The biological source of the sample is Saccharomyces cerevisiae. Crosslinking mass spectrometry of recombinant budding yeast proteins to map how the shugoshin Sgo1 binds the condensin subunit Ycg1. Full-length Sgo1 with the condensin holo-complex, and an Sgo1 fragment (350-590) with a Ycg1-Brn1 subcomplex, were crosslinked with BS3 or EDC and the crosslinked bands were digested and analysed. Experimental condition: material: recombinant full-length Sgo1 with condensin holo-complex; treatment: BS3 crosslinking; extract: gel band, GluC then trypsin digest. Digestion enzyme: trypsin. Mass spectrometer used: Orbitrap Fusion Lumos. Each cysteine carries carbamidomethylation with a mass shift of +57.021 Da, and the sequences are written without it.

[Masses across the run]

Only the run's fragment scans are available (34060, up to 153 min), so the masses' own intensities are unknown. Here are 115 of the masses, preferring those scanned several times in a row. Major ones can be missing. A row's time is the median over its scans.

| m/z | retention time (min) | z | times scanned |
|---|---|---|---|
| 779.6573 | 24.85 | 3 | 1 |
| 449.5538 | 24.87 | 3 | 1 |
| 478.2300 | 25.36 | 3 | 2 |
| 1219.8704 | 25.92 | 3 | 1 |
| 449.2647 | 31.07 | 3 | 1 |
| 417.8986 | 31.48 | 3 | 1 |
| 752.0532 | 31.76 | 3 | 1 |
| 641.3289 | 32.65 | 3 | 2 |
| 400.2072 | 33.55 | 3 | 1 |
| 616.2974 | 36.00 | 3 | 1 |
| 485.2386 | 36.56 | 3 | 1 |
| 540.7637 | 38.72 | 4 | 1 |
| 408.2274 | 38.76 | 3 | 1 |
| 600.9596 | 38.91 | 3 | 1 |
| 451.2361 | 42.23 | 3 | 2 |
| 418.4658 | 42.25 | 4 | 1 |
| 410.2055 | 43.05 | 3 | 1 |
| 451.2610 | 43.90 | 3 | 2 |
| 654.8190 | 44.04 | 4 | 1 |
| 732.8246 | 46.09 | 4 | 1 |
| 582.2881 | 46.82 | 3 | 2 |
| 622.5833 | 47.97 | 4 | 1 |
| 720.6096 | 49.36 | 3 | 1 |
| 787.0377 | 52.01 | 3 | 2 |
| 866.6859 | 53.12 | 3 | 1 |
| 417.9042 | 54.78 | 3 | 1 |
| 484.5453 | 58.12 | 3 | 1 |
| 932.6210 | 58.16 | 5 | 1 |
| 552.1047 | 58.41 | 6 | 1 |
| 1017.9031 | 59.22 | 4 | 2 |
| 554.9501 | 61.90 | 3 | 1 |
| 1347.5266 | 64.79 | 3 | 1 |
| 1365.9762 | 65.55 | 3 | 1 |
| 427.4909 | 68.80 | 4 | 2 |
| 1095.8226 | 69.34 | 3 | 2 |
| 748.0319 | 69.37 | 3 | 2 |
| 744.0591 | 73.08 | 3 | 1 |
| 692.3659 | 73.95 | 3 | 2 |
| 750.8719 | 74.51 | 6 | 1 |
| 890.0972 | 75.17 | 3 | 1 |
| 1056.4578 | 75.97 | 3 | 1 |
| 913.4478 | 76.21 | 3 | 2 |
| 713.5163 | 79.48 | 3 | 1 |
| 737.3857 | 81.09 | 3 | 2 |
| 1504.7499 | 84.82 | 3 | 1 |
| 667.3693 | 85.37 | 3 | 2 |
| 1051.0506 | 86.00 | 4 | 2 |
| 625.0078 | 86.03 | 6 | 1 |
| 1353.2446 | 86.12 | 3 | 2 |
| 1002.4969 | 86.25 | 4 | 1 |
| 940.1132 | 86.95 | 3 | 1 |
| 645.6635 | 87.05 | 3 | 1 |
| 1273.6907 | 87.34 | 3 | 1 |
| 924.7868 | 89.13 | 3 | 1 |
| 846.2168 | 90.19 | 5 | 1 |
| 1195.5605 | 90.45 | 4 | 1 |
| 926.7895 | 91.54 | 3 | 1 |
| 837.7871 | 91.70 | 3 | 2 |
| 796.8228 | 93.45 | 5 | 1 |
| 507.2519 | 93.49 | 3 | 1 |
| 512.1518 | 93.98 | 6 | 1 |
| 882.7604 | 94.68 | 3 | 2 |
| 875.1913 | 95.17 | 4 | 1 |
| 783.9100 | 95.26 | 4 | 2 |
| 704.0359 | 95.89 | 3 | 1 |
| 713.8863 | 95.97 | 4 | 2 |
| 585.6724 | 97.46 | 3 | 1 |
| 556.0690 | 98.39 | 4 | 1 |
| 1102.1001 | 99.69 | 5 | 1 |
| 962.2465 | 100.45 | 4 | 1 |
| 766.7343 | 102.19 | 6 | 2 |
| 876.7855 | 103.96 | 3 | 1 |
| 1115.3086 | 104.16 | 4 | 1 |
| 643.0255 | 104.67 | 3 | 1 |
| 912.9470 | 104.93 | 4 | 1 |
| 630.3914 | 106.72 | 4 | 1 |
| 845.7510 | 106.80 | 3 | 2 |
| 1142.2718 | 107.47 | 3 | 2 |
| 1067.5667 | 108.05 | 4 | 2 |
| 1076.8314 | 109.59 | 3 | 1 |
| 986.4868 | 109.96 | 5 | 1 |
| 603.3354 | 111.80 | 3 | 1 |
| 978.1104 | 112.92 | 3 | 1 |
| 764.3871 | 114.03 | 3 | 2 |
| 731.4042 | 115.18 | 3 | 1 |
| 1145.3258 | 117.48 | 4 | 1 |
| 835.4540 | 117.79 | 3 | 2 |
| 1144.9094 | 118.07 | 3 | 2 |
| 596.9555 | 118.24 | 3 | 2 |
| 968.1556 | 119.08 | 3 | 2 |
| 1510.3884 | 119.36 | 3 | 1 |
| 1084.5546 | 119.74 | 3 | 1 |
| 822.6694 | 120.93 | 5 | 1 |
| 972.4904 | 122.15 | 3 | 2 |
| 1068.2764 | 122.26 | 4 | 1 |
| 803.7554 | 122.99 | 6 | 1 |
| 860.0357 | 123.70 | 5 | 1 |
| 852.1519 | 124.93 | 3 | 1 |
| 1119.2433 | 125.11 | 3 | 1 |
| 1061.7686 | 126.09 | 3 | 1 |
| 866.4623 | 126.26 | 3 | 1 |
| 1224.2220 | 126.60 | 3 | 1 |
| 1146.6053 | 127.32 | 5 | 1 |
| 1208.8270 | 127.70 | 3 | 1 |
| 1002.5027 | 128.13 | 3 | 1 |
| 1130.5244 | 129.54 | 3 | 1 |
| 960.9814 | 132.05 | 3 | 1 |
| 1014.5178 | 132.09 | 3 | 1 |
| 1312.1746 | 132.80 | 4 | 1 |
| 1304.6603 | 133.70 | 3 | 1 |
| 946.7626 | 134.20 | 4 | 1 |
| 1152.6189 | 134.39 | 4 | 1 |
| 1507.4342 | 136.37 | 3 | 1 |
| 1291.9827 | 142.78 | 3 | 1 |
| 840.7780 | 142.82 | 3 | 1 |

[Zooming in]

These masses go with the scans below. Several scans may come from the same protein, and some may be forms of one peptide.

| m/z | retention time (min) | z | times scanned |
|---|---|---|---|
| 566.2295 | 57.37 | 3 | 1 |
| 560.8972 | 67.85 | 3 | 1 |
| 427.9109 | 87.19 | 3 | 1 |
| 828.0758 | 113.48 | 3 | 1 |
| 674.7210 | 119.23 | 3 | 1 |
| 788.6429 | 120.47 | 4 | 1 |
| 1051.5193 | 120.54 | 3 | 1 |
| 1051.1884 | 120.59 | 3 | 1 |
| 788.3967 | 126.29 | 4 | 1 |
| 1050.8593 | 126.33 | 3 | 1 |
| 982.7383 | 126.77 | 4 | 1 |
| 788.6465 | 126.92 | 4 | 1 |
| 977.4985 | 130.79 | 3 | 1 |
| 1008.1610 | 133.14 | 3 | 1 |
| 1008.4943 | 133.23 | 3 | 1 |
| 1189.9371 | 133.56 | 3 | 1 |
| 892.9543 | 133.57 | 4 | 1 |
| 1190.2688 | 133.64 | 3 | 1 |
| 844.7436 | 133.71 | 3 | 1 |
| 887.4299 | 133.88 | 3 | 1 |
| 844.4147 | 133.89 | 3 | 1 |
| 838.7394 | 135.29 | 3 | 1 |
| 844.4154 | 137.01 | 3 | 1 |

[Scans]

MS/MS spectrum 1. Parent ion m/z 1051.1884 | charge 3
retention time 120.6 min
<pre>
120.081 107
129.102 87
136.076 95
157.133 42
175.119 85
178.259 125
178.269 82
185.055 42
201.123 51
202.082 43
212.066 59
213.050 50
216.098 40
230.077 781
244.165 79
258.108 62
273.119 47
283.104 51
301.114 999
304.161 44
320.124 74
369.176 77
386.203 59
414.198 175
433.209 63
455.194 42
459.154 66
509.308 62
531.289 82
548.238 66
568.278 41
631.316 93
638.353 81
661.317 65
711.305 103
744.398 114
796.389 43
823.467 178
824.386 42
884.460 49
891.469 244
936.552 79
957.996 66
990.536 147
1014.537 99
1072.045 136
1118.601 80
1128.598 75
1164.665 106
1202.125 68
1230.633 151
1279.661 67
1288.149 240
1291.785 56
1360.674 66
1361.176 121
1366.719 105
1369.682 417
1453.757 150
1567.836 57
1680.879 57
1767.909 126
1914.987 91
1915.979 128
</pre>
Identified fragments: 509.31 is y4, 638.35 is y5, 823.47 is y7, 936.55 is y8, 1164.67 is y10, 1366.72 is y12, 1453.76 is y13, 1680.88 is y15, 1767.91 is y16, 884.46 is y16^2, 1914.99 is y17, 958.00 is y17^2, 1014.54 is y18^2, 1072.05 is y19^2, 1128.60 is y20^2, 1202.13 is y21^2, 1230.63 is y22^2, 1288.15 is y23^2, 1369.68 is y24^2, 230.08 is b2, 301.11 is b3, 414.20 is b4, 129.10 is y1-18, 1360.67 is y24-18^2, 1361.18 is y24-17^2, 212.07 is b2-18, 213.05 is b2-17, 283.10 is b3-18, 202.08 is a2, 273.12 is a3, 386.20 is a4, 201.12 is internal LS, 320.12 is internal N(+0.98)GF, 433.21 is internal N(+0.98)GFI, 120.08 is imm(F), 136.08 is imm(Y), 1915.98 is y17+i
Assignment: DNAIYN(+0.98)GFIDIFSNLSSDDLLGKESFKK, 0.99
From: Condensin complex subunit 1 (YCS4, Q06156)

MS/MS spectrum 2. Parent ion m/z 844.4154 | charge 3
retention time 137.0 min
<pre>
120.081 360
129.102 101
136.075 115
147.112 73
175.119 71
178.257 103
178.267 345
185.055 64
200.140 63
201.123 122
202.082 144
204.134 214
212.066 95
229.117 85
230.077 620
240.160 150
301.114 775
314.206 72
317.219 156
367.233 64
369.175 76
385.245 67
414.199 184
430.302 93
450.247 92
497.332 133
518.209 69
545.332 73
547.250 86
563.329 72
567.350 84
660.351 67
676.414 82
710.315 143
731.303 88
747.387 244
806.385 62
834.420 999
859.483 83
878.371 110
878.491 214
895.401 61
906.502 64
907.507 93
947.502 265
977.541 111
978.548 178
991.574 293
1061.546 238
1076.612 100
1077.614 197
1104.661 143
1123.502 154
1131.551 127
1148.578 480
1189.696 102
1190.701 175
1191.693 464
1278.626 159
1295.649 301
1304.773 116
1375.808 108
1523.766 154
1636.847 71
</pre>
Relative to scan 1, this peptide measures about 620.32 Da lighter. Recurring here: scan 1's b2, b3 and b4.
Identified fragments: 147.11 is y1, 204.13 is y2, 317.22 is y3, 430.30 is y4, 545.33 is y5, 660.35 is y6, 747.39 is y7, 834.42 is y8, 947.50 is y9, 1061.55 is y10, 1148.58 is y11, 1295.65 is y12, 1523.77 is y14, 1636.85 is y15, 230.08 is b2, 301.11 is b3, 414.20 is b4, 895.40 is b8, 1123.50 is b10, 129.10 is y1-18, 1131.55 is y11-17, 1278.63 is y12-17, 212.07 is b2-18, 731.30 is b7-17, 878.37 is b8-17, 202.08 is a2, 201.12 is internal LS, 229.12 is internal ID, 120.08 is imm(F), 136.08 is imm(Y)
Assignment: DNAIYNGFIDIFSNLSSDDLLGK, 0.99
From: Condensin complex subunit 1 (YCS4, Q06156)

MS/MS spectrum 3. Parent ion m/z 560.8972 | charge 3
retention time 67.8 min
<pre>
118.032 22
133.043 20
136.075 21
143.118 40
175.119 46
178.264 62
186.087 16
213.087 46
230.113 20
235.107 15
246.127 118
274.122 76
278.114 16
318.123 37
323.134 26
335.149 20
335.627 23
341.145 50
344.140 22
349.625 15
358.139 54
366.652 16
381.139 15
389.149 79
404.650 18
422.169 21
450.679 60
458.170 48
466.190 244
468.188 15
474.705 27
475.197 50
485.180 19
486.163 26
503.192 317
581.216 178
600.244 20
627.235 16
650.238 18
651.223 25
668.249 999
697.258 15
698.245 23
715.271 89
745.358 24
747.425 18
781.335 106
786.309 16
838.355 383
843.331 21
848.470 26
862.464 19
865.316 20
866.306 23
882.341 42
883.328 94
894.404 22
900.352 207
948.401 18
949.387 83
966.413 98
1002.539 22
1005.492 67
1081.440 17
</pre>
Identified fragments: 175.12 is y1, 335.15 is y2, 466.19 is y3, 581.22 is y4, 668.25 is y5, 781.34 is y6, 838.36 is y7, 966.41 is y8, 1081.44 is y9, 274.12 is b2, 389.15 is b3, 503.19 is b4, 600.24 is b5, 715.27 is b6, 843.33 is b7, 900.35 is b8, 318.12 is y2-17, 650.24 is y5-18, 651.22 is y5-17, 948.40 is y8-18, 949.39 is y8-17, 474.71 is y8-18^2, 475.20 is y8-17^2, 485.18 is b4-18, 486.16 is b4-17, 697.26 is b6-18, 698.25 is b6-17, 882.34 is b8-18, 883.33 is b8-17, 133.04 is a1, 246.13 is a2, 186.09 is internal QG, 213.09 is internal PD, 341.15 is internal PDQ
Assignment: CLDNPDQGISDMCR, 0.99
From: Condensin complex subunit 1 (YCS4, Q06156)

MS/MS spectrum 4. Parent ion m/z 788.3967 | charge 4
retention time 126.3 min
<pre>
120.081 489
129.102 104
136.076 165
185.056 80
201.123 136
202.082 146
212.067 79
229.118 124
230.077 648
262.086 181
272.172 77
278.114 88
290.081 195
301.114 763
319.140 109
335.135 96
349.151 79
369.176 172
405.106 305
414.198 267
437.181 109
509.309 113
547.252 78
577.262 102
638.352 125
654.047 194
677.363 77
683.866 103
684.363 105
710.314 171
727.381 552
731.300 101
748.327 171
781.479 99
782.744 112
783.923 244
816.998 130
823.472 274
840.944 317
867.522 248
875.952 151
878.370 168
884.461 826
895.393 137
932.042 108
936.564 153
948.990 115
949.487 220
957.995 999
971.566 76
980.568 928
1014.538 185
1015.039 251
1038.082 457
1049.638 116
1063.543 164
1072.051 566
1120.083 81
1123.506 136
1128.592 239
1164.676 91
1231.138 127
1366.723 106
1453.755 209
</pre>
Against scan 1, the neutral mass is about 0.99 Da lighter. Recurring here: scan 1's y7, y12, y13, y16^2, y17^2, y18^2, y19^2 and y20^2.
Identified fragments: 509.31 is y4, 638.35 is y5, 823.47 is y7, 1049.64 is y9, 1366.72 is y12, 683.87 is y12^2, 1453.76 is y13, 727.38 is y13^2, 783.92 is y14^2, 840.94 is y15^2, 884.46 is y16^2, 958.00 is y17^2, 1014.54 is y18^2, 1072.05 is y19^2, 1128.59 is y20^2, 230.08 is b2, 301.11 is b3, 414.20 is b4, 577.26 is b5, 748.33 is b7, 895.39 is b8, 1123.51 is b10, 129.10 is y1-18, 875.95 is y16-17^2, 948.99 is y17-18^2, 949.49 is y17-17^2, 1063.54 is y19-17^2, 1120.08 is y20-17^2, 212.07 is b2-18, 731.30 is b7-17, 878.37 is b8-17, 202.08 is a2, 201.12 is internal LS, 229.12 is internal ID, 278.11 is internal YN, 319.14 is internal NGF, 335.14 is internal YNG, 349.15 is internal FSN, 120.08 is imm(F), 136.08 is imm(Y), 684.36 is y12^2+i, 1015.04 is y18^2+i
Assignment: DNAIYNGFIDIFSNLSSDDLLGKESFKK, 0.99
From: Condensin complex subunit 1 (YCS4, Q06156)

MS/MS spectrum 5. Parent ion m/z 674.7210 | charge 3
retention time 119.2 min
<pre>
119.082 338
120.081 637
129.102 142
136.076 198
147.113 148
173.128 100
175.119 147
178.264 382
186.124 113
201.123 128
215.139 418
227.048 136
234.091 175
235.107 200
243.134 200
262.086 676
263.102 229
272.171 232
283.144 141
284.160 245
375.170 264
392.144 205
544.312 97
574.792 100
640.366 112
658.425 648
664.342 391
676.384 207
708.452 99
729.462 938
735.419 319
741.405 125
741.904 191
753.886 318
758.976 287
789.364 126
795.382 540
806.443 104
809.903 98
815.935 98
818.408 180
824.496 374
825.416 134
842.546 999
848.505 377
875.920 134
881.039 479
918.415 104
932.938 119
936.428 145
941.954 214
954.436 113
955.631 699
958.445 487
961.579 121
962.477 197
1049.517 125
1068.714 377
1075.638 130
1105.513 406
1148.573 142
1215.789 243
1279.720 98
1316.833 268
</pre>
Identified fragments: 147.11 is y1, 658.43 is y6, 729.46 is y7, 842.55 is y8, 955.63 is y9, 1068.71 is y10, 1215.79 is y11, 1316.83 is y12, 708.45 is y13^2, 758.98 is y14^2, 824.50 is y15^2, 881.04 is y16^2, 262.09 is b2, 375.17 is b3, 954.44 is b8, 129.10 is y1-18, 789.36 is b7-18, 936.43 is b8-18, 1049.52 is b9-18, 234.09 is a2, 173.13 is internal TV-28, 201.12 is internal TV, 120.08 is imm(F)
Assignment: TCLMTVTFLILAGQVKVK, 0.99
From: Condensin complex subunit 1 (YCS4, Q06156)

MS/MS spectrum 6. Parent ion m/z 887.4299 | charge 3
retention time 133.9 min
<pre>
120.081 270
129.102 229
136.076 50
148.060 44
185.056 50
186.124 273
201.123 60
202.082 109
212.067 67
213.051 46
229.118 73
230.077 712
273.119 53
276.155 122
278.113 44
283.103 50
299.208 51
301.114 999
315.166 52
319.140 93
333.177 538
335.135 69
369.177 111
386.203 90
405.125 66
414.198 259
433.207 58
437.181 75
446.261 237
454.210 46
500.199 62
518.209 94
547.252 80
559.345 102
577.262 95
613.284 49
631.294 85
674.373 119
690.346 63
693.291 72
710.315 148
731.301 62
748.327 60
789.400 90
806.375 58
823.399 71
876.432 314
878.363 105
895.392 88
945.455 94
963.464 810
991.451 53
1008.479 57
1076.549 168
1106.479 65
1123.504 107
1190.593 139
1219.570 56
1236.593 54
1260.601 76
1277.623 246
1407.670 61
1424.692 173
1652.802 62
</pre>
Against scan 2, this peptide measures about 129.04 Da heavier. Shared peaks include scan 2's b2, b3, b4, b8 and b10. Shifted by that mass: scan 2's y1 to 276.16 (y2 here), y2 to 333.18 (y3 here), y3 to 446.26 (y4 here), y4 to 559.35 (y5 here), y5 to 674.37 (y6 here).
Identified fragments: 148.06 is y1, 276.16 is y2, 333.18 is y3, 446.26 is y4, 559.35 is y5, 674.37 is y6, 789.40 is y7, 876.43 is y8, 963.46 is y9, 1076.55 is y10, 1190.59 is y11, 1277.62 is y12, 1424.69 is y13, 1652.80 is y15, 230.08 is b2, 301.11 is b3, 414.20 is b4, 577.26 is b5, 748.33 is b7, 895.39 is b8, 1008.48 is b9, 1123.50 is b10, 1236.59 is b11, 315.17 is y3-18, 945.46 is y9-18, 1260.60 is y12-17, 1407.67 is y13-17, 212.07 is b2-18, 213.05 is b2-17, 283.10 is b3-18, 731.30 is b7-17, 878.36 is b8-17, 991.45 is b9-17, 1106.48 is b10-17, 1219.57 is b11-17, 202.08 is a2, 273.12 is a3, 386.20 is a4, 186.12 is internal GK, 201.12 is internal LS, 229.12 is internal ID, 278.11 is internal YN, 299.21 is internal LGK, 319.14 is internal NGF, 335.14 is internal YNG, 405.13 is internal SSDD, 433.21 is internal GFID, 120.08 is imm(F), 136.08 is imm(Y)
Assignment: DNAIYNGFIDIFSNLSSDDLLGKE, 0.99
From: Condensin complex subunit 1 (YCS4, Q06156)

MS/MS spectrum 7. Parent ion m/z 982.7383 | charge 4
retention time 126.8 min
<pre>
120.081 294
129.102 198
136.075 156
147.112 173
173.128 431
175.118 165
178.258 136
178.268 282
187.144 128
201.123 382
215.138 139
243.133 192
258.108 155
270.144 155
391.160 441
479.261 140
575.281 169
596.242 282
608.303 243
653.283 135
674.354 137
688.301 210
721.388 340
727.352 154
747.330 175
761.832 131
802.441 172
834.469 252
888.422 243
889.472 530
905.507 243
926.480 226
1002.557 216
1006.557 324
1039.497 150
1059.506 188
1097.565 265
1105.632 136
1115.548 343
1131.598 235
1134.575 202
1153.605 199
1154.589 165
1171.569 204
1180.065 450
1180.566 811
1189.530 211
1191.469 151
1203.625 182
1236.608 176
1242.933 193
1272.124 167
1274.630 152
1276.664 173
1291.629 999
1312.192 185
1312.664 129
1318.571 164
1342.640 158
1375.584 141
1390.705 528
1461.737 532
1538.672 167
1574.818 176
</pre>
Identified fragments: 147.11 is y1, 479.26 is y4, 608.30 is y5, 721.39 is y6, 834.47 is y7, 905.51 is y8, 1006.56 is y9, 1105.63 is y10, 926.48 is y16^2, 1153.61 is y20^2, 1276.66 is y22^2, 1312.19 is y23^2, 1191.47 is b9, 596.24 is b9^2, 1375.58 is b11, 688.30 is b11^2, 761.83 is b12^2, 129.10 is y1-18, 1203.63 is y11-17, 1574.82 is y14-17, 747.33 is internal PYKNED, 120.08 is imm(F), 136.08 is imm(Y)
Assignment: CETQKQWDDIAFVLNNLPYKNEDVTALLEQGFK picked at isotope +1, 0.90
From: Condensin complex subunit 1 (YCS4, Q06156)

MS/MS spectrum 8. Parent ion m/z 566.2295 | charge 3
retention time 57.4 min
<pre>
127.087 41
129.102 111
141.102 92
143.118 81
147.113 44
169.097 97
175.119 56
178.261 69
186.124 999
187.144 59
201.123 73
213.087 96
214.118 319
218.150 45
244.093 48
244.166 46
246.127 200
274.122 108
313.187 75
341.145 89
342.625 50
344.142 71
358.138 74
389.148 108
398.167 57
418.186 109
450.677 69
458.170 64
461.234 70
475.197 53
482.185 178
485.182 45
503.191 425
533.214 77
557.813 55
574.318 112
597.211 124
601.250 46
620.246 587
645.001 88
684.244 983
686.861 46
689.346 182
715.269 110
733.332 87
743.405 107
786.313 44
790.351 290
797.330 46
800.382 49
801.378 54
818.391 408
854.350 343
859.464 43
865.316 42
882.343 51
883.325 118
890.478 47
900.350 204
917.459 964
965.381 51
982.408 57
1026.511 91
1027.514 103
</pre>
Compared with scan 3, the neutral mass is about 16.00 Da heavier. Recurring here: scan 3's b2, b3, b4, b6, b8 and y1. Shifted by that mass: that scan's y3 to 482.19, y4 to 597.21, y5 to 684.24, y6 to 797.33, y7 to 854.35.
Identified fragments: 175.12 is y1, 482.19 is y3, 597.21 is y4, 684.24 is y5, 342.63 is y5^2, 797.33 is y6, 854.35 is y7, 982.41 is y8, 274.12 is b2, 389.15 is b3, 503.19 is b4, 715.27 is b6, 900.35 is b8, 418.19 is y3-64, 533.21 is y4-64, 620.25 is y5-64, 733.33 is y6-64, 790.35 is y7-64, 965.38 is y8-17, 485.18 is b4-18, 882.34 is b8-18, 883.33 is b8-17, 246.13 is a2, 475.20 is a4, 341.15 is internal PDQ, 398.17 is internal PDQG
Assignment: CLDNPDQGISDM(+15.99)CR, 0.99
From: Condensin complex subunit 1 (YCS4, Q06156)

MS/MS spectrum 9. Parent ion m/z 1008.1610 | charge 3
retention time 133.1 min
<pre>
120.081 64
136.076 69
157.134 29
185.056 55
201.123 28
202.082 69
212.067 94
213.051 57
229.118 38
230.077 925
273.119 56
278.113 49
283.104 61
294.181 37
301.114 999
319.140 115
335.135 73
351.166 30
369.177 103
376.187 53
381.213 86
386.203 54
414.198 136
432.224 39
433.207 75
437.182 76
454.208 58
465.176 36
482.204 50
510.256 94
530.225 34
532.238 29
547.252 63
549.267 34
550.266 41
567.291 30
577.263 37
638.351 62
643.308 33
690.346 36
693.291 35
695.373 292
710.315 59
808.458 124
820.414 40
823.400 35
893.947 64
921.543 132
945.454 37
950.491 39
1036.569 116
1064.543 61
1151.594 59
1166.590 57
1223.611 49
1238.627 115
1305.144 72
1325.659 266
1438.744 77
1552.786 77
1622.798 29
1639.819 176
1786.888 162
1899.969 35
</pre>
Against scan 4, this peptide measures about 128.10 Da lighter. Recurring here: scan 4's b2, b3, b4 and b5. Shifted by that mass: scan 4's y4 to 381.21 (y3 here), y5 to 510.26 (y4 here), y7 to 695.37 (y6 here), y9 to 921.54 (y8 here), y12 to 1238.63 (y11 here).
Identified fragments: 294.18 is y2, 381.21 is y3, 510.26 is y4, 638.35 is y5, 695.37 is y6, 808.46 is y7, 921.54 is y8, 1036.57 is y9, 1151.59 is y10, 1238.63 is y11, 1325.66 is y12, 1438.74 is y13, 1552.79 is y14, 1639.82 is y15, 820.41 is y15^2, 1786.89 is y16, 893.95 is y16^2, 1899.97 is y17, 950.49 is y17^2, 1064.54 is y19^2, 1166.59 is y21^2, 1223.61 is y22^2, 1305.14 is y23^2, 230.08 is b2, 301.11 is b3, 414.20 is b4, 577.26 is b5, 567.29 is y10-18^2, 1622.80 is y15-17, 212.07 is b2-18, 213.05 is b2-17, 283.10 is b3-18, 202.08 is a2, 273.12 is a3, 386.20 is a4, 549.27 is a5, 201.12 is internal LS, 229.12 is internal ID, 278.11 is internal YN, 319.14 is internal NGF, 335.14 is internal YNG, 376.19 is internal FID, 432.22 is internal NGFI, 433.21 is internal GFID, 482.20 is internal YNGF, 120.08 is imm(F), 136.08 is imm(Y)
Assignment: DNAIYNGFIDIFSNLSSDDLLGKESFK, 0.99
From: Condensin complex subunit 1 (YCS4, Q06156)

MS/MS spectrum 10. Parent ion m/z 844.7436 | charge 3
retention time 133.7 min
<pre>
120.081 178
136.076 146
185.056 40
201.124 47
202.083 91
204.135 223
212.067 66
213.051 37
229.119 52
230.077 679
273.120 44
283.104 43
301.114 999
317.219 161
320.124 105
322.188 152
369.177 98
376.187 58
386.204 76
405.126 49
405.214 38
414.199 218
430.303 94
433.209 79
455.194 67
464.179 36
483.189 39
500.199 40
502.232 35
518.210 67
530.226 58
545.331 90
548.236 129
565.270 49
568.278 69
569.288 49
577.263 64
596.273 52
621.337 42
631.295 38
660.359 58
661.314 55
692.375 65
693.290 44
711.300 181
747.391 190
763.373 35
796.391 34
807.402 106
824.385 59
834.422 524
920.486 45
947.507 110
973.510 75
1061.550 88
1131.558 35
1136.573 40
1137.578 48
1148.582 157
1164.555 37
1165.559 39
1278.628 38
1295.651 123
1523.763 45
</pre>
Relative to scan 2, this peptide measures about 0.98 Da heavier. Shared peaks include scan 2's y6, y7, y8, y9, y10, y11, y12 and y14.
Identified fragments: 204.14 is y2, 317.22 is y3, 430.30 is y4, 545.33 is y5, 660.36 is y6, 747.39 is y7, 834.42 is y8, 947.51 is y9, 1061.55 is y10, 1148.58 is y11, 1295.65 is y12, 1523.76 is y14, 230.08 is b2, 301.11 is b3, 414.20 is b4, 577.26 is b5, 1131.56 is y11-17, 1278.63 is y12-17, 212.07 is b2-18, 213.05 is b2-17, 283.10 is b3-18, 202.08 is a2, 273.12 is a3, 386.20 is a4, 201.12 is internal LS, 229.12 is internal ID, 320.12 is internal N(+0.98)GF, 376.19 is internal FID, 405.13 is internal SSDD, 433.21 is internal N(+0.98)GFI, 483.19 is internal YN(+0.98)GF, 120.08 is imm(F), 136.08 is imm(Y)
Assignment: DNAIYN(+0.98)GFIDIFSNLSSDDLLGK, 0.95
From: Condensin complex subunit 1 (YCS4, Q06156)

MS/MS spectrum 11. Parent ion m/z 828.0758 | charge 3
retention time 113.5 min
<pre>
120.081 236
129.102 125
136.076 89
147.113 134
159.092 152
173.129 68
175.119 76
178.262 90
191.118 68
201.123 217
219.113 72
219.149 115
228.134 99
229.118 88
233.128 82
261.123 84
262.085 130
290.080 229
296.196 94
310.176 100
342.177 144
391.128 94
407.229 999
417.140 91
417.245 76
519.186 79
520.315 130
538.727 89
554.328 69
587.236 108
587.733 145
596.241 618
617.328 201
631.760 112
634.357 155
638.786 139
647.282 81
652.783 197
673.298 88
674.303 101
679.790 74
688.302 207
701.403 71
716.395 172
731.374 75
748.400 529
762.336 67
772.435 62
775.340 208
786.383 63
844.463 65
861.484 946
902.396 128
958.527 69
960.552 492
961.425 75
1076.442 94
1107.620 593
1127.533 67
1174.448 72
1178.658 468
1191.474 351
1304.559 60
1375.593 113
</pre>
Identified fragments: 147.11 is y1, 310.18 is y2, 407.23 is y3, 520.32 is y4, 634.36 is y5, 748.40 is y6, 861.48 is y7, 960.55 is y8, 1107.62 is y9, 1178.66 is y10, 290.08 is b2, 391.13 is b3, 519.19 is b4, 647.28 is b5, 775.34 is b6, 961.43 is b7, 1076.44 is b8, 538.73 is b8^2, 1191.47 is b9, 596.24 is b9^2, 1304.56 is b10, 652.78 is b10^2, 1375.59 is b11, 688.30 is b11^2, 129.10 is y1-18, 617.33 is y5-17, 731.37 is y6-17, 844.46 is y7-17, 1174.45 is b9-17, 587.24 is b9-18^2, 587.73 is b9-17^2, 679.79 is b11-17^2, 262.09 is a2, 191.12 is internal AF-28, 201.12 is internal DI-28, 219.11 is internal AF, 228.13 is internal LN, 229.12 is internal DI, 233.13 is internal PY-28, 261.12 is internal PY, 342.18 is internal LNN, 417.14 is internal WDD, 120.08 is imm(F), 136.08 is imm(Y), 159.09 is imm(W)
Assignment: CETQKQWDDIAFVLNNLPYK, 0.99
From: Condensin complex subunit 1 (YCS4, Q06156)

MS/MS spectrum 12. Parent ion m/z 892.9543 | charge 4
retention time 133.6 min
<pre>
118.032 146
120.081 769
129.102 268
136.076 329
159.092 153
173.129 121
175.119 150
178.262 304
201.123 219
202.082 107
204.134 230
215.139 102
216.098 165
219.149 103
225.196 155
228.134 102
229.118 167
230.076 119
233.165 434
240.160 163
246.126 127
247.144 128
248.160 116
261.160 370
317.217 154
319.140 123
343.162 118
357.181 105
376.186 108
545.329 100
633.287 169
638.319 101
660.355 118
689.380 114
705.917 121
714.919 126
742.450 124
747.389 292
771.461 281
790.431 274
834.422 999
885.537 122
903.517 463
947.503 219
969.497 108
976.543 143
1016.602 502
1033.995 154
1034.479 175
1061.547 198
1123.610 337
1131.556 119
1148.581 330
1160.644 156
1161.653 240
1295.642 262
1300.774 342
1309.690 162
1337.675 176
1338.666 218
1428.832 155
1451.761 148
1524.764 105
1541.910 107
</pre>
Identified fragments: 204.13 is y2, 317.22 is y3, 545.33 is y5, 660.36 is y6, 747.39 is y7, 834.42 is y8, 947.50 is y9, 1061.55 is y10, 1148.58 is y11, 1295.64 is y12, 261.16 is b2, 638.32 is b5, 1337.68 is b12, 129.10 is y1-18, 1131.56 is y11-17, 233.17 is a2, 319.14 is internal NGF, 376.19 is internal FID, 120.08 is imm(F), 136.08 is imm(Y), 1338.67 is b12+i
Assignment: LFFTELASKDNAIYNGFIDIFSNLSSDDLLGK picked at isotope +1, 0.85
From: Condensin complex subunit 1 (YCS4, Q06156)

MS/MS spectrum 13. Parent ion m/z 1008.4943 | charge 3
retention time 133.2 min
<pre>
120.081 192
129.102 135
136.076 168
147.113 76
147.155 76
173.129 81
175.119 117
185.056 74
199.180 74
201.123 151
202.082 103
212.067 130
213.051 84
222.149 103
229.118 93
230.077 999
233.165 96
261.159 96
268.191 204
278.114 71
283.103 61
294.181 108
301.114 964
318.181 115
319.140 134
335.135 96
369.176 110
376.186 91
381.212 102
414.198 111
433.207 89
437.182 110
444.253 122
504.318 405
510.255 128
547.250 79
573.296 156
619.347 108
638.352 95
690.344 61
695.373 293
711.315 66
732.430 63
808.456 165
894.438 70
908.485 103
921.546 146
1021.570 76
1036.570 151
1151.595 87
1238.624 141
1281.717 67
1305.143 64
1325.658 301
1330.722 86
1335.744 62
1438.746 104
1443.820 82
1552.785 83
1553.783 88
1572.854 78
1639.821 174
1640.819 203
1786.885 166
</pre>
Identified fragments: 147.11 is y1, 294.18 is y2, 381.21 is y3, 510.26 is y4, 638.35 is y5, 695.37 is y6, 808.46 is y7, 921.55 is y8, 1036.57 is y9, 1151.60 is y10, 1238.62 is y11, 1325.66 is y12, 1438.75 is y13, 1552.79 is y14, 1639.82 is y15, 1786.89 is y16, 1305.14 is y23^2, 230.08 is b2, 301.11 is b3, 414.20 is b4, 129.10 is y1-18, 212.07 is b2-18, 213.05 is b2-17, 283.10 is b3-18, 202.08 is a2, 173.13 is internal LS-28, 201.12 is internal LS, 229.12 is internal ID, 233.17 is internal FI-28, 261.16 is internal FI, 278.11 is internal YN, 318.18 is internal GFI, 319.14 is internal NGF, 335.14 is internal YNG, 376.19 is internal FID, 433.21 is internal GFID, 120.08 is imm(F), 136.08 is imm(Y), 1553.78 is y14+i, 1640.82 is y15+i
Assignment: DNAIYNGFIDIFSNLSSDDLLGKESFK picked at isotope +1, 0.98
From: Condensin complex subunit 1 (YCS4, Q06156)

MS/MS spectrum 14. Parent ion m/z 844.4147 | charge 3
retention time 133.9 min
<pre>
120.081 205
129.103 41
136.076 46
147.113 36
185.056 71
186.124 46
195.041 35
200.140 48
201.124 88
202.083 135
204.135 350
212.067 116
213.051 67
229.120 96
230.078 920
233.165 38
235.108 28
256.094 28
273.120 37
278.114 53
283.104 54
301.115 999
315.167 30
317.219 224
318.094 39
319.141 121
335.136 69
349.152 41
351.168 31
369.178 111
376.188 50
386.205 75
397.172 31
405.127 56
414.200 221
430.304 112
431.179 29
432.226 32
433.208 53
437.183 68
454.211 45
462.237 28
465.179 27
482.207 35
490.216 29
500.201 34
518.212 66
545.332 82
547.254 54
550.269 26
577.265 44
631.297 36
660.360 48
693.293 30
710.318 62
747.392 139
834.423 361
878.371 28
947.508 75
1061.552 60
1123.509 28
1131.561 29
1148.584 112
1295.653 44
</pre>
Same precursor as scan 2, but 3 min earlier. The peaks in common include that scan's y5, y6, y7, y8, y9, y10, y11 and y12.
Identified fragments: 147.11 is y1, 204.14 is y2, 317.22 is y3, 430.30 is y4, 545.33 is y5, 660.36 is y6, 747.39 is y7, 834.42 is y8, 947.51 is y9, 1061.55 is y10, 1148.58 is y11, 1295.65 is y12, 230.08 is b2, 301.12 is b3, 414.20 is b4, 577.27 is b5, 1123.51 is b10, 129.10 is y1-18, 186.12 is y2-18, 1131.56 is y11-17, 212.07 is b2-18, 213.05 is b2-17, 283.10 is b3-18, 397.17 is b4-17, 878.37 is b8-17, 202.08 is a2, 273.12 is a3, 386.21 is a4, 201.12 is internal LS, 229.12 is internal ID, 235.11 is internal FS, 278.11 is internal YN, 315.17 is internal SNL, 318.09 is internal SDD, 319.14 is internal NGF, 335.14 is internal YNG, 349.15 is internal FSN, 376.19 is internal FID, 405.13 is internal SSDD, 431.18 is internal SDDL, 432.23 is internal NGFI, 433.21 is internal GFID, 462.24 is internal NAIY, 482.21 is internal YNGF, 120.08 is imm(F), 136.08 is imm(Y)
Assignment: DNAIYNGFIDIFSNLSSDDLLGK, 0.99
From: Condensin complex subunit 1 (YCS4, Q06156)

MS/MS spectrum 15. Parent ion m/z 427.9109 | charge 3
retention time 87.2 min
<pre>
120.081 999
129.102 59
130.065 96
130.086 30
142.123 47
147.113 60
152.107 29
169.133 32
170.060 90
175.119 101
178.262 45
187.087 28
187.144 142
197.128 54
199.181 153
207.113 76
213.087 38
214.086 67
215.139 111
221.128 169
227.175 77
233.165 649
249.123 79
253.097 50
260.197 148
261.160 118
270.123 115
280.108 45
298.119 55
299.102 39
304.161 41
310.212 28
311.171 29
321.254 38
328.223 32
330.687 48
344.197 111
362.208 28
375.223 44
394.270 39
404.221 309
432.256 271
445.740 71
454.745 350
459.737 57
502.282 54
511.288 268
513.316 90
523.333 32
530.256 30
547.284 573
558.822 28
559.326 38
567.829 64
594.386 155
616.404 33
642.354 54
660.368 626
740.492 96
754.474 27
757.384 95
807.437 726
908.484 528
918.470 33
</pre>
Identified fragments: 175.12 is y1, 304.16 is y2, 432.26 is y3, 547.28 is y4, 660.37 is y5, 330.69 is y5^2, 807.44 is y6, 404.22 is y6^2, 908.48 is y7, 454.75 is y7^2, 511.29 is y8^2, 567.83 is y9^2, 261.16 is b2, 530.26 is y4-17, 642.35 is y5-18, 445.74 is y7-18^2, 502.28 is y8-18^2, 558.82 is y9-18^2, 233.17 is a2, 187.14 is internal LT-28, 197.13 is internal LT-18, 199.18 is internal LL-28, 215.14 is internal LT, 221.13 is internal TF-28, 227.18 is internal LL, 249.12 is internal TF, 310.21 is internal LLT-18, 328.22 is internal LLT, 344.20 is internal LTF-18, 362.21 is internal LTF, 120.08 is imm(F), 559.33 is y9-18^2+i
Assignment: FLLTFIDKER, 0.99
From: Condensin complex subunit 1 (YCS4, Q06156)

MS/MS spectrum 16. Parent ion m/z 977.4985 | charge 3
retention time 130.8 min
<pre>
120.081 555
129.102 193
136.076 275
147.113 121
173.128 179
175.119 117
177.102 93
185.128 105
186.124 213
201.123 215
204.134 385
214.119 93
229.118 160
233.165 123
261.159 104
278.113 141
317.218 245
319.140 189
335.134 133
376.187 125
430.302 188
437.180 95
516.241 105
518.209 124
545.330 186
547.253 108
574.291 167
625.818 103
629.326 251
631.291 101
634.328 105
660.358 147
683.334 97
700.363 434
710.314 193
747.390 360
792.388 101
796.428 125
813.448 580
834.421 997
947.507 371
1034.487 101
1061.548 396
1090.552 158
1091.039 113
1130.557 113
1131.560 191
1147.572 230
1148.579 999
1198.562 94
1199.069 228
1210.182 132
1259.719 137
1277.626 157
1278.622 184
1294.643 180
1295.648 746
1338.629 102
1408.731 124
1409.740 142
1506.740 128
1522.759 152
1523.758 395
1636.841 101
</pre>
Relative to scan 2, the neutral mass is about 399.25 Da heavier. The peaks in common include that scan's y7, y8, y9, y10, y11, y12, y14 and y15. Moved by the same mass: scan 2's b2 to 629.33 (b6 here), b3 to 700.36 (b7 here), b4 to 813.45 (b8 here), b8 to 1294.64 (b12 here), b10 to 1522.76 (b14 here).
Identified fragments: 147.11 is y1, 204.13 is y2, 317.22 is y3, 430.30 is y4, 545.33 is y5, 660.36 is y6, 747.39 is y7, 834.42 is y8, 947.51 is y9, 1061.55 is y10, 1148.58 is y11, 1295.65 is y12, 1408.73 is y13, 1523.76 is y14, 1636.84 is y15, 185.13 is b2, 629.33 is b6, 700.36 is b7, 813.45 is b8, 1090.55 is b10, 1147.57 is b11, 574.29 is b11^2, 1294.64 is b12, 1522.76 is b14, 129.10 is y1-18, 186.12 is y2-18, 1131.56 is y11-17, 1278.62 is y12-17, 1506.74 is y14-17, 683.33 is b7-17, 796.43 is b8-17, 1130.56 is b11-17, 1277.63 is b12-17, 173.13 is internal LS-28, 201.12 is internal LS, 229.12 is internal ID, 233.17 is internal FI-28, 261.16 is internal FI, 278.11 is internal YN, 319.14 is internal NGF, 335.13 is internal YNG, 376.19 is internal FID, 120.08 is imm(F), 136.08 is imm(Y), 1409.74 is y13+i
Assignment: LASKDNAIYNGFIDIFSNLSSDDLLGK, 0.99
From: Condensin complex subunit 1 (YCS4, Q06156)

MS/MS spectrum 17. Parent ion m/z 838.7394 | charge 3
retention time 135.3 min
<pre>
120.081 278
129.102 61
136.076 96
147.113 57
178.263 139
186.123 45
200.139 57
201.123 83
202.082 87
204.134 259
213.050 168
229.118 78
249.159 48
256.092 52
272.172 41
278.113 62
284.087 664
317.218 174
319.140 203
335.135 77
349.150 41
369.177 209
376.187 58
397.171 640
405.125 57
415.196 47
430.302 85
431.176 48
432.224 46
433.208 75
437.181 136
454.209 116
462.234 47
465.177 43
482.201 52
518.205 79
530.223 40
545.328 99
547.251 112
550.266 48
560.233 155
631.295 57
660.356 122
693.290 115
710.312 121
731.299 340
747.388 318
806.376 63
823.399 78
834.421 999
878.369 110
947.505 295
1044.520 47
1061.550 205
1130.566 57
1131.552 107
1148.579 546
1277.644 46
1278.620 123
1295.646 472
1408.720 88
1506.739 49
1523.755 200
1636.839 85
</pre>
Compared with scan 14, this peptide measures about 17.03 Da lighter. Shared peaks include scan 14's y5, y6, y7, y8, y9, y10, y11 and y12. Moved by the same mass: that scan's b2 to 213.05, b3 to 284.09, b4 to 397.17, b5 to 560.23.
Identified fragments: 147.11 is y1, 204.13 is y2, 317.22 is y3, 430.30 is y4, 545.33 is y5, 660.36 is y6, 747.39 is y7, 834.42 is y8, 947.51 is y9, 1061.55 is y10, 1148.58 is y11, 1295.65 is y12, 1408.72 is y13, 1523.76 is y14, 1636.84 is y15, 213.05 is b2, 284.09 is b3, 397.17 is b4, 560.23 is b5, 731.30 is b7, 878.37 is b8, 129.10 is y1-18, 186.12 is y2-18, 1044.52 is y10-17, 1130.57 is y11-18, 1131.55 is y11-17, 1277.64 is y12-18, 1278.62 is y12-17, 1506.74 is y14-17, 256.09 is a3, 369.18 is a4, 201.12 is internal LS, 202.08 is internal SN, 229.12 is internal ID, 278.11 is internal YN, 319.14 is internal NGF, 335.14 is internal YNG, 349.15 is internal FSN, 376.19 is internal FID, 405.13 is internal SSDD, 431.18 is internal SDDL, 432.22 is internal NGFI, 433.21 is internal GFID, 462.23 is internal AIYN, 482.20 is internal YNGF, 120.08 is imm(F), 136.08 is imm(Y)
Assignment: DN(-17.03)AIYNGFIDIFSNLSSDDLLGK, 0.75
From: Condensin complex subunit 1 (YCS4, Q06156), if the peptide is right

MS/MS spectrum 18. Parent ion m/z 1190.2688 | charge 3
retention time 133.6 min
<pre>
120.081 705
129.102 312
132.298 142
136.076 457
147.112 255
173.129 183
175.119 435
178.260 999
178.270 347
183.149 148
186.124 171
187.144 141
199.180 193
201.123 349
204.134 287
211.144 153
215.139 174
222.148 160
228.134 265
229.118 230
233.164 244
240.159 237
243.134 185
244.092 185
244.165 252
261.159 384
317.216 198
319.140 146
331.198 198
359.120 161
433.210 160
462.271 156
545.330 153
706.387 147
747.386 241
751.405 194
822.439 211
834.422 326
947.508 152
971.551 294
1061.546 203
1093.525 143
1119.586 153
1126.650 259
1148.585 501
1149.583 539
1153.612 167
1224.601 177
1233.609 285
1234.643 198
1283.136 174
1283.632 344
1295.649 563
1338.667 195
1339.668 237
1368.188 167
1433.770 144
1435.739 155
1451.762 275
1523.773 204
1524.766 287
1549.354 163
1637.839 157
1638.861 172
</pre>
Against scan 10, this peptide measures about 1036.58 Da heavier. The peaks in common include that scan's y5, y7, y8, y9, y10, y11, y12 and y14.
Identified fragments: 147.11 is y1, 204.13 is y2, 317.22 is y3, 545.33 is y5, 747.39 is y7, 834.42 is y8, 947.51 is y9, 1061.55 is y10, 1148.59 is y11, 1295.65 is y12, 1523.77 is y14, 261.16 is b2, 751.41 is b6, 822.44 is b7, 1338.67 is b12, 1451.76 is b13, 1368.19 is b24^2, 129.10 is y1-18, 186.12 is y2-18, 233.16 is a2, 319.14 is internal NGF, 433.21 is internal GFID, 120.08 is imm(F), 136.08 is imm(Y), 1149.58 is y11+i, 1339.67 is b12+i, 1524.77 is y14+i
Assignment: LFFTELASKDN(+0.98)AIYNGFIDIFSNLSSDDLLGK, 0.60 or LFFTELASKDNAIYNGFIDIFSNLSSDDLLGK picked at isotope +1, 0.25
A deamidated peptide is hard to tell from a heavier isotope of the unmodified one.
From: Condensin complex subunit 1 (YCS4, Q06156)

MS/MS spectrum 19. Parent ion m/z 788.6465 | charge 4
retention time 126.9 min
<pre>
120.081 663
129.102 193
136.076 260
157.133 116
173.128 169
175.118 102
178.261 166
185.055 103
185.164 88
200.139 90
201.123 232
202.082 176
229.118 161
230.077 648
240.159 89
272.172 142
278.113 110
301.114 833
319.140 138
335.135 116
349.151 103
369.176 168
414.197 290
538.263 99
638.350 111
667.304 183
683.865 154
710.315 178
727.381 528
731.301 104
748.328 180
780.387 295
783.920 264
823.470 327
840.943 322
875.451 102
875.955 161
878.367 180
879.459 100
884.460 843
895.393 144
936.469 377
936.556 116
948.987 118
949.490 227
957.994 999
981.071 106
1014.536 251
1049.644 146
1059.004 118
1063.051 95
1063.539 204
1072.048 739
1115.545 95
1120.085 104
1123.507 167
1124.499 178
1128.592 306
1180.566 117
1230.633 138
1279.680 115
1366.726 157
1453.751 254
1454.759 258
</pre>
Identified fragments: 638.35 is y5, 823.47 is y7, 936.56 is y8, 1049.64 is y9, 1279.68 is y11, 1366.73 is y12, 683.87 is y12^2, 1453.75 is y13, 727.38 is y13^2, 783.92 is y14^2, 840.94 is y15^2, 884.46 is y16^2, 957.99 is y17^2, 1014.54 is y18^2, 1072.05 is y19^2, 1128.59 is y20^2, 1230.63 is y22^2, 230.08 is b2, 301.11 is b3, 414.20 is b4, 748.33 is b7, 895.39 is b8, 1123.51 is b10, 129.10 is y1-18, 875.45 is y16-18^2, 875.96 is y16-17^2, 948.99 is y17-18^2, 949.49 is y17-17^2, 1063.05 is y19-18^2, 1063.54 is y19-17^2, 1120.09 is y20-17^2, 731.30 is b7-17, 878.37 is b8-17, 202.08 is a2, 173.13 is internal LS-28, 201.12 is internal LS, 229.12 is internal ID, 278.11 is internal YN, 319.14 is internal NGF, 335.14 is internal YNG, 349.15 is internal FSN, 120.08 is imm(F), 136.08 is imm(Y), 1454.76 is y13+i
Assignment: DNAIYNGFIDIFSNLSSDDLLGKESFKK picked at isotope +1, 0.99
From: Condensin complex subunit 1 (YCS4, Q06156)

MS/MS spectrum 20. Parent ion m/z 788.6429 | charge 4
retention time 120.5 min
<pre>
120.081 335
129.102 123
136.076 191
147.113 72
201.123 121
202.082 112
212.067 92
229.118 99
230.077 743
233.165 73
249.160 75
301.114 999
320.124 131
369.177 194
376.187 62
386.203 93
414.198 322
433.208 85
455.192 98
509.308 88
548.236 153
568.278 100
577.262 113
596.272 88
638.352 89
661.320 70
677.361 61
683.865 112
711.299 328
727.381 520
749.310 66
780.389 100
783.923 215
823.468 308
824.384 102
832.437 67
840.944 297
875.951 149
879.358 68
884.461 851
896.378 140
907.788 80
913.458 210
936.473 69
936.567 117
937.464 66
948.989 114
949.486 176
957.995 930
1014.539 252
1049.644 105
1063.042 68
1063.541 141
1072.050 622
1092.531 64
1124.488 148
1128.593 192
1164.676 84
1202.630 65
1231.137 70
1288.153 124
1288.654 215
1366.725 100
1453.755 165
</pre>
The same neutral mass as scan 1, in a different charge state and at about the same time. Recurring here: that scan's y12, y13, y16^2, y17^2, y18^2, y19^2, y20^2 and y23^2.
Identified fragments: 147.11 is y1, 509.31 is y4, 638.35 is y5, 823.47 is y7, 1049.64 is y9, 1366.73 is y12, 683.87 is y12^2, 1453.76 is y13, 727.38 is y13^2, 783.92 is y14^2, 840.94 is y15^2, 884.46 is y16^2, 958.00 is y17^2, 1014.54 is y18^2, 1072.05 is y19^2, 1128.59 is y20^2, 1288.15 is y23^2, 913.46 is y24^3, 230.08 is b2, 301.11 is b3, 414.20 is b4, 577.26 is b5, 749.31 is b7, 896.38 is b8, 1124.49 is b10, 129.10 is y1-18, 832.44 is y15-17^2, 875.95 is y16-17^2, 948.99 is y17-18^2, 949.49 is y17-17^2, 1063.04 is y19-18^2, 1063.54 is y19-17^2, 212.07 is b2-18, 879.36 is b8-17, 202.08 is a2, 386.20 is a4, 201.12 is internal LS, 229.12 is internal ID, 320.12 is internal N(+0.98)GF, 376.19 is internal FID, 433.21 is internal N(+0.98)GFI, 120.08 is imm(F), 136.08 is imm(Y), 1288.65 is y23^2+i
Assignment: DNAIYN(+0.98)GFIDIFSNLSSDDLLGKESFKK, 0.90
From: Condensin complex subunit 1 (YCS4, Q06156)

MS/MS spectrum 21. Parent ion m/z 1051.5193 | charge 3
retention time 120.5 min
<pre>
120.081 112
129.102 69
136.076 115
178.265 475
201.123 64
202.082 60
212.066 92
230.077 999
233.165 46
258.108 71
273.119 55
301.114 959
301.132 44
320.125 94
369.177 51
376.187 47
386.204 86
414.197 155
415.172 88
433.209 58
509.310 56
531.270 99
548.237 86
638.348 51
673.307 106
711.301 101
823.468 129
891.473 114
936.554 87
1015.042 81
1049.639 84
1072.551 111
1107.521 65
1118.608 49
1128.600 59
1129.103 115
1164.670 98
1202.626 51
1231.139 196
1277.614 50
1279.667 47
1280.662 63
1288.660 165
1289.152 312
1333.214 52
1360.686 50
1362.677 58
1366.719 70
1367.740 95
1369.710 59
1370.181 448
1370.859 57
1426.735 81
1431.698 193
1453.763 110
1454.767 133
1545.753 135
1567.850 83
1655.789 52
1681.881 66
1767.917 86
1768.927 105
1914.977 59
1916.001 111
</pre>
Identified fragments: 509.31 is y4, 638.35 is y5, 823.47 is y7, 936.55 is y8, 1049.64 is y9, 1164.67 is y10, 1279.67 is y11, 1366.72 is y12, 1453.76 is y13, 1681.88 is y15, 1768.93 is y16, 1916.00 is y17, 1015.04 is y18^2, 1072.55 is y19^2, 1129.10 is y20^2, 1202.63 is y21^2, 1231.14 is y22^2, 1369.71 is y24^2, 230.08 is b2, 301.11 is b3, 414.20 is b4, 129.10 is y1-18, 1360.69 is y24-18^2, 212.07 is b2-18, 673.31 is b6-18, 202.08 is a2, 273.12 is a3, 386.20 is a4, 201.12 is internal LS, 376.19 is internal FID, 433.21 is internal GFID, 120.08 is imm(F), 136.08 is imm(Y), 1280.66 is y11+i, 1454.77 is y13+i
Assignment: DNAIYNGFIDIFSN(+0.98)LSSDDLLGKESFKK picked at isotope +1, 0.75 or DNAIYN(+0.98)GFIDIFSNLSSDDLLGKESFKK picked at isotope +1, 0.10
From: Condensin complex subunit 1 (YCS4, Q06156)

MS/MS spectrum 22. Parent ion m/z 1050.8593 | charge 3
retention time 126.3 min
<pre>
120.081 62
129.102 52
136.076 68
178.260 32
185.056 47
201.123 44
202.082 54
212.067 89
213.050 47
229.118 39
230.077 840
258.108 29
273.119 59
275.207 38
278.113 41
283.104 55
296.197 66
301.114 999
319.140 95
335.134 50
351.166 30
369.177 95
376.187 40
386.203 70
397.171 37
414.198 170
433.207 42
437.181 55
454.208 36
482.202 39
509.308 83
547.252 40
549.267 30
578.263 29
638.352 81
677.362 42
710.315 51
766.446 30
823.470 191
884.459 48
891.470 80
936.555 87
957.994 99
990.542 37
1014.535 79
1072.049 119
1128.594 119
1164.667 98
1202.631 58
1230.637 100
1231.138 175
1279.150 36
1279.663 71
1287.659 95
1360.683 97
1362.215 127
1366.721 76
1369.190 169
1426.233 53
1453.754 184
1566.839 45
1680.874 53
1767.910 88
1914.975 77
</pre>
The same neutral mass as scan 4, at another charge and at about the same time. Shared peaks include scan 4's y7, y12, y13, y16^2, y17^2, y18^2, y19^2 and y20^2.
Identified fragments: 275.21 is y2, 509.31 is y4, 638.35 is y5, 766.45 is y6, 823.47 is y7, 936.56 is y8, 1164.67 is y10, 1366.72 is y12, 1453.75 is y13, 1566.84 is y14, 1680.87 is y15, 1767.91 is y16, 884.46 is y16^2, 1914.98 is y17, 957.99 is y17^2, 1014.54 is y18^2, 1072.05 is y19^2, 1128.59 is y20^2, 1230.64 is y22^2, 1287.66 is y23^2, 1369.19 is y24^2, 230.08 is b2, 301.11 is b3, 414.20 is b4, 129.10 is y1-18, 1279.15 is y23-17^2, 1360.68 is y24-17^2, 212.07 is b2-18, 213.05 is b2-17, 283.10 is b3-18, 397.17 is b4-17, 202.08 is a2, 273.12 is a3, 386.20 is a4, 201.12 is internal LS, 229.12 is internal ID, 278.11 is internal YN, 319.14 is internal NGF, 335.13 is internal YNG, 376.19 is internal FID, 433.21 is internal GFID, 482.20 is internal YNGF, 120.08 is imm(F), 136.08 is imm(Y), 1231.14 is y22^2+i
Assignment: DNAIYNGFIDIFSNLSSDDLLGKESFKK, 0.99
From: Condensin complex subunit 1 (YCS4, Q06156)

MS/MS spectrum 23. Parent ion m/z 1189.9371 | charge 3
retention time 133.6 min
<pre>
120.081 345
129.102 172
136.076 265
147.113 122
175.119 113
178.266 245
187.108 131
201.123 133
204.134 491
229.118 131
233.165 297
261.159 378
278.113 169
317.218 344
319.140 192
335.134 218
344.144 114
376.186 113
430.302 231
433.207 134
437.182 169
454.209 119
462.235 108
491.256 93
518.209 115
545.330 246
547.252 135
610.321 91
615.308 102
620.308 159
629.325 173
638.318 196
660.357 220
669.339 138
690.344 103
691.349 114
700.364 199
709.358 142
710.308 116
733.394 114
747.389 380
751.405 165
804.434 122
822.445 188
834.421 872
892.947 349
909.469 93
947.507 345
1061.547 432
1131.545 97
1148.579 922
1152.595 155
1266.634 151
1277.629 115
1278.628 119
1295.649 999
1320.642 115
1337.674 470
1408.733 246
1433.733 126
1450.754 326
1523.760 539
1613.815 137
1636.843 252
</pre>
Compared with scan 16, this peptide measures about 637.32 Da heavier. Recurring here: that scan's y8, y9, y10, y11, y12, y13, y14 and y15. Shifted by that mass, divided by the ion's charge: that scan's b2 to 822.45 (b7 here), b6 to 1266.63 (b11 here), b7 to 1337.67 (b12 here), b8 to 1450.75 (b13 here), b11^2 to 892.95 (b16^2 here).
Identified fragments: 147.11 is y1, 204.13 is y2, 317.22 is y3, 430.30 is y4, 545.33 is y5, 660.36 is y6, 747.39 is y7, 834.42 is y8, 947.51 is y9, 1061.55 is y10, 1148.58 is y11, 1295.65 is y12, 1408.73 is y13, 1523.76 is y14, 1636.84 is y15, 261.16 is b2, 638.32 is b5, 751.41 is b6, 822.45 is b7, 909.47 is b8, 1152.60 is b10, 1266.63 is b11, 1337.67 is b12, 669.34 is b12^2, 1450.75 is b13, 1613.82 is b14, 892.95 is b16^2, 129.10 is y1-18, 187.11 is y2-17, 1131.55 is y11-17, 1277.63 is y12-18, 1278.63 is y12-17, 620.31 is b5-18, 733.39 is b6-18, 804.43 is b7-18, 1320.64 is b12-17, 1433.73 is b13-17, 233.17 is a2, 610.32 is a5, 201.12 is internal LS, 229.12 is internal ID, 278.11 is internal YN, 319.14 is internal NGF, 335.13 is internal YNG, 344.14 is internal DDL, 376.19 is internal FID, 433.21 is internal GFID, 462.24 is internal NAIY, 120.08 is imm(F), 136.08 is imm(Y)
Assignment: LFFTELASKDNAIYNGFIDIFSNLSSDDLLGK, 0.99
From: Condensin complex subunit 1 (YCS4, Q06156)

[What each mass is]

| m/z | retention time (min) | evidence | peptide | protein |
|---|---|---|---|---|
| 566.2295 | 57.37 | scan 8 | CLDNPDQGISDM(+15.99)CR | YCS4 |
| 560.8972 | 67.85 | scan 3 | CLDNPDQGISDMCR | YCS4 |
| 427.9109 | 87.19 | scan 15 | FLLTFIDKER | YCS4 |
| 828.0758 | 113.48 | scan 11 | CETQKQWDDIAFVLNNLPYK | YCS4 |
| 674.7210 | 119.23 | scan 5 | TCLMTVTFLILAGQVKVK | YCS4 |
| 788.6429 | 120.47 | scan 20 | DNAIYN(+0.98)GFIDIFSNLSSDDLLGKESFKK | YCS4 |
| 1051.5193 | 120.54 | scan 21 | DNAIYNGFIDIFSN(+0.98)LSSDDLLGKESFKK picked at isotope +1 (uncertain) | YCS4 |
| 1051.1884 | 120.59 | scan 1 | DNAIYN(+0.98)GFIDIFSNLSSDDLLGKESFKK | YCS4 |
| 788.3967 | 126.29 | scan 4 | DNAIYNGFIDIFSNLSSDDLLGKESFKK | YCS4 |
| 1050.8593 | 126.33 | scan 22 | DNAIYNGFIDIFSNLSSDDLLGKESFKK | YCS4 |
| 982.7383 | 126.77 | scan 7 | CETQKQWDDIAFVLNNLPYKNEDVTALLEQGFK picked at isotope +1 | YCS4 |
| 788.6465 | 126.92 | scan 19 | DNAIYNGFIDIFSNLSSDDLLGKESFKK picked at isotope +1 | YCS4 |
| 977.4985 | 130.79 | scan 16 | LASKDNAIYNGFIDIFSNLSSDDLLGK | YCS4 |
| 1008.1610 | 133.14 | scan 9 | DNAIYNGFIDIFSNLSSDDLLGKESFK | YCS4 |
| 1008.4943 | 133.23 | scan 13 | DNAIYNGFIDIFSNLSSDDLLGKESFK picked at isotope +1 | YCS4 |
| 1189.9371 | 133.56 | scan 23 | LFFTELASKDNAIYNGFIDIFSNLSSDDLLGK | YCS4 |
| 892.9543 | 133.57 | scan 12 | LFFTELASKDNAIYNGFIDIFSNLSSDDLLGK picked at isotope +1 | YCS4 |
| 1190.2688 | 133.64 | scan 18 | LFFTELASKDN(+0.98)AIYNGFIDIFSNLSSDDLLGK (uncertain) | YCS4 |
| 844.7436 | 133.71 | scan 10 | DNAIYN(+0.98)GFIDIFSNLSSDDLLGK | YCS4 |
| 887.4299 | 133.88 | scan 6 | DNAIYNGFIDIFSNLSSDDLLGKE | YCS4 |
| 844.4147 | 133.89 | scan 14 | DNAIYNGFIDIFSNLSSDDLLGK | YCS4 |
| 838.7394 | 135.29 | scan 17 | DN(-17.03)AIYNGFIDIFSNLSSDDLLGK (uncertain) | YCS4, if the peptide is right |
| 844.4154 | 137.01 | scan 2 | DNAIYNGFIDIFSNLSSDDLLGK | YCS4 |

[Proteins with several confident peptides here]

- Scans 1, 2, 3, 4, 5, 6, 7, 8, 9, 10, 11, 12, 13, 14, 15, 16, 18, 19, 20, 21, 22 and 23: 11 peptides of Condensin complex subunit 1 (YCS4, Q06156). These scans cover residues 1033-1050, 1059-1109, 1113-1122 and 1138-1170 of its 1176 residues. Scan 17 may belong here too.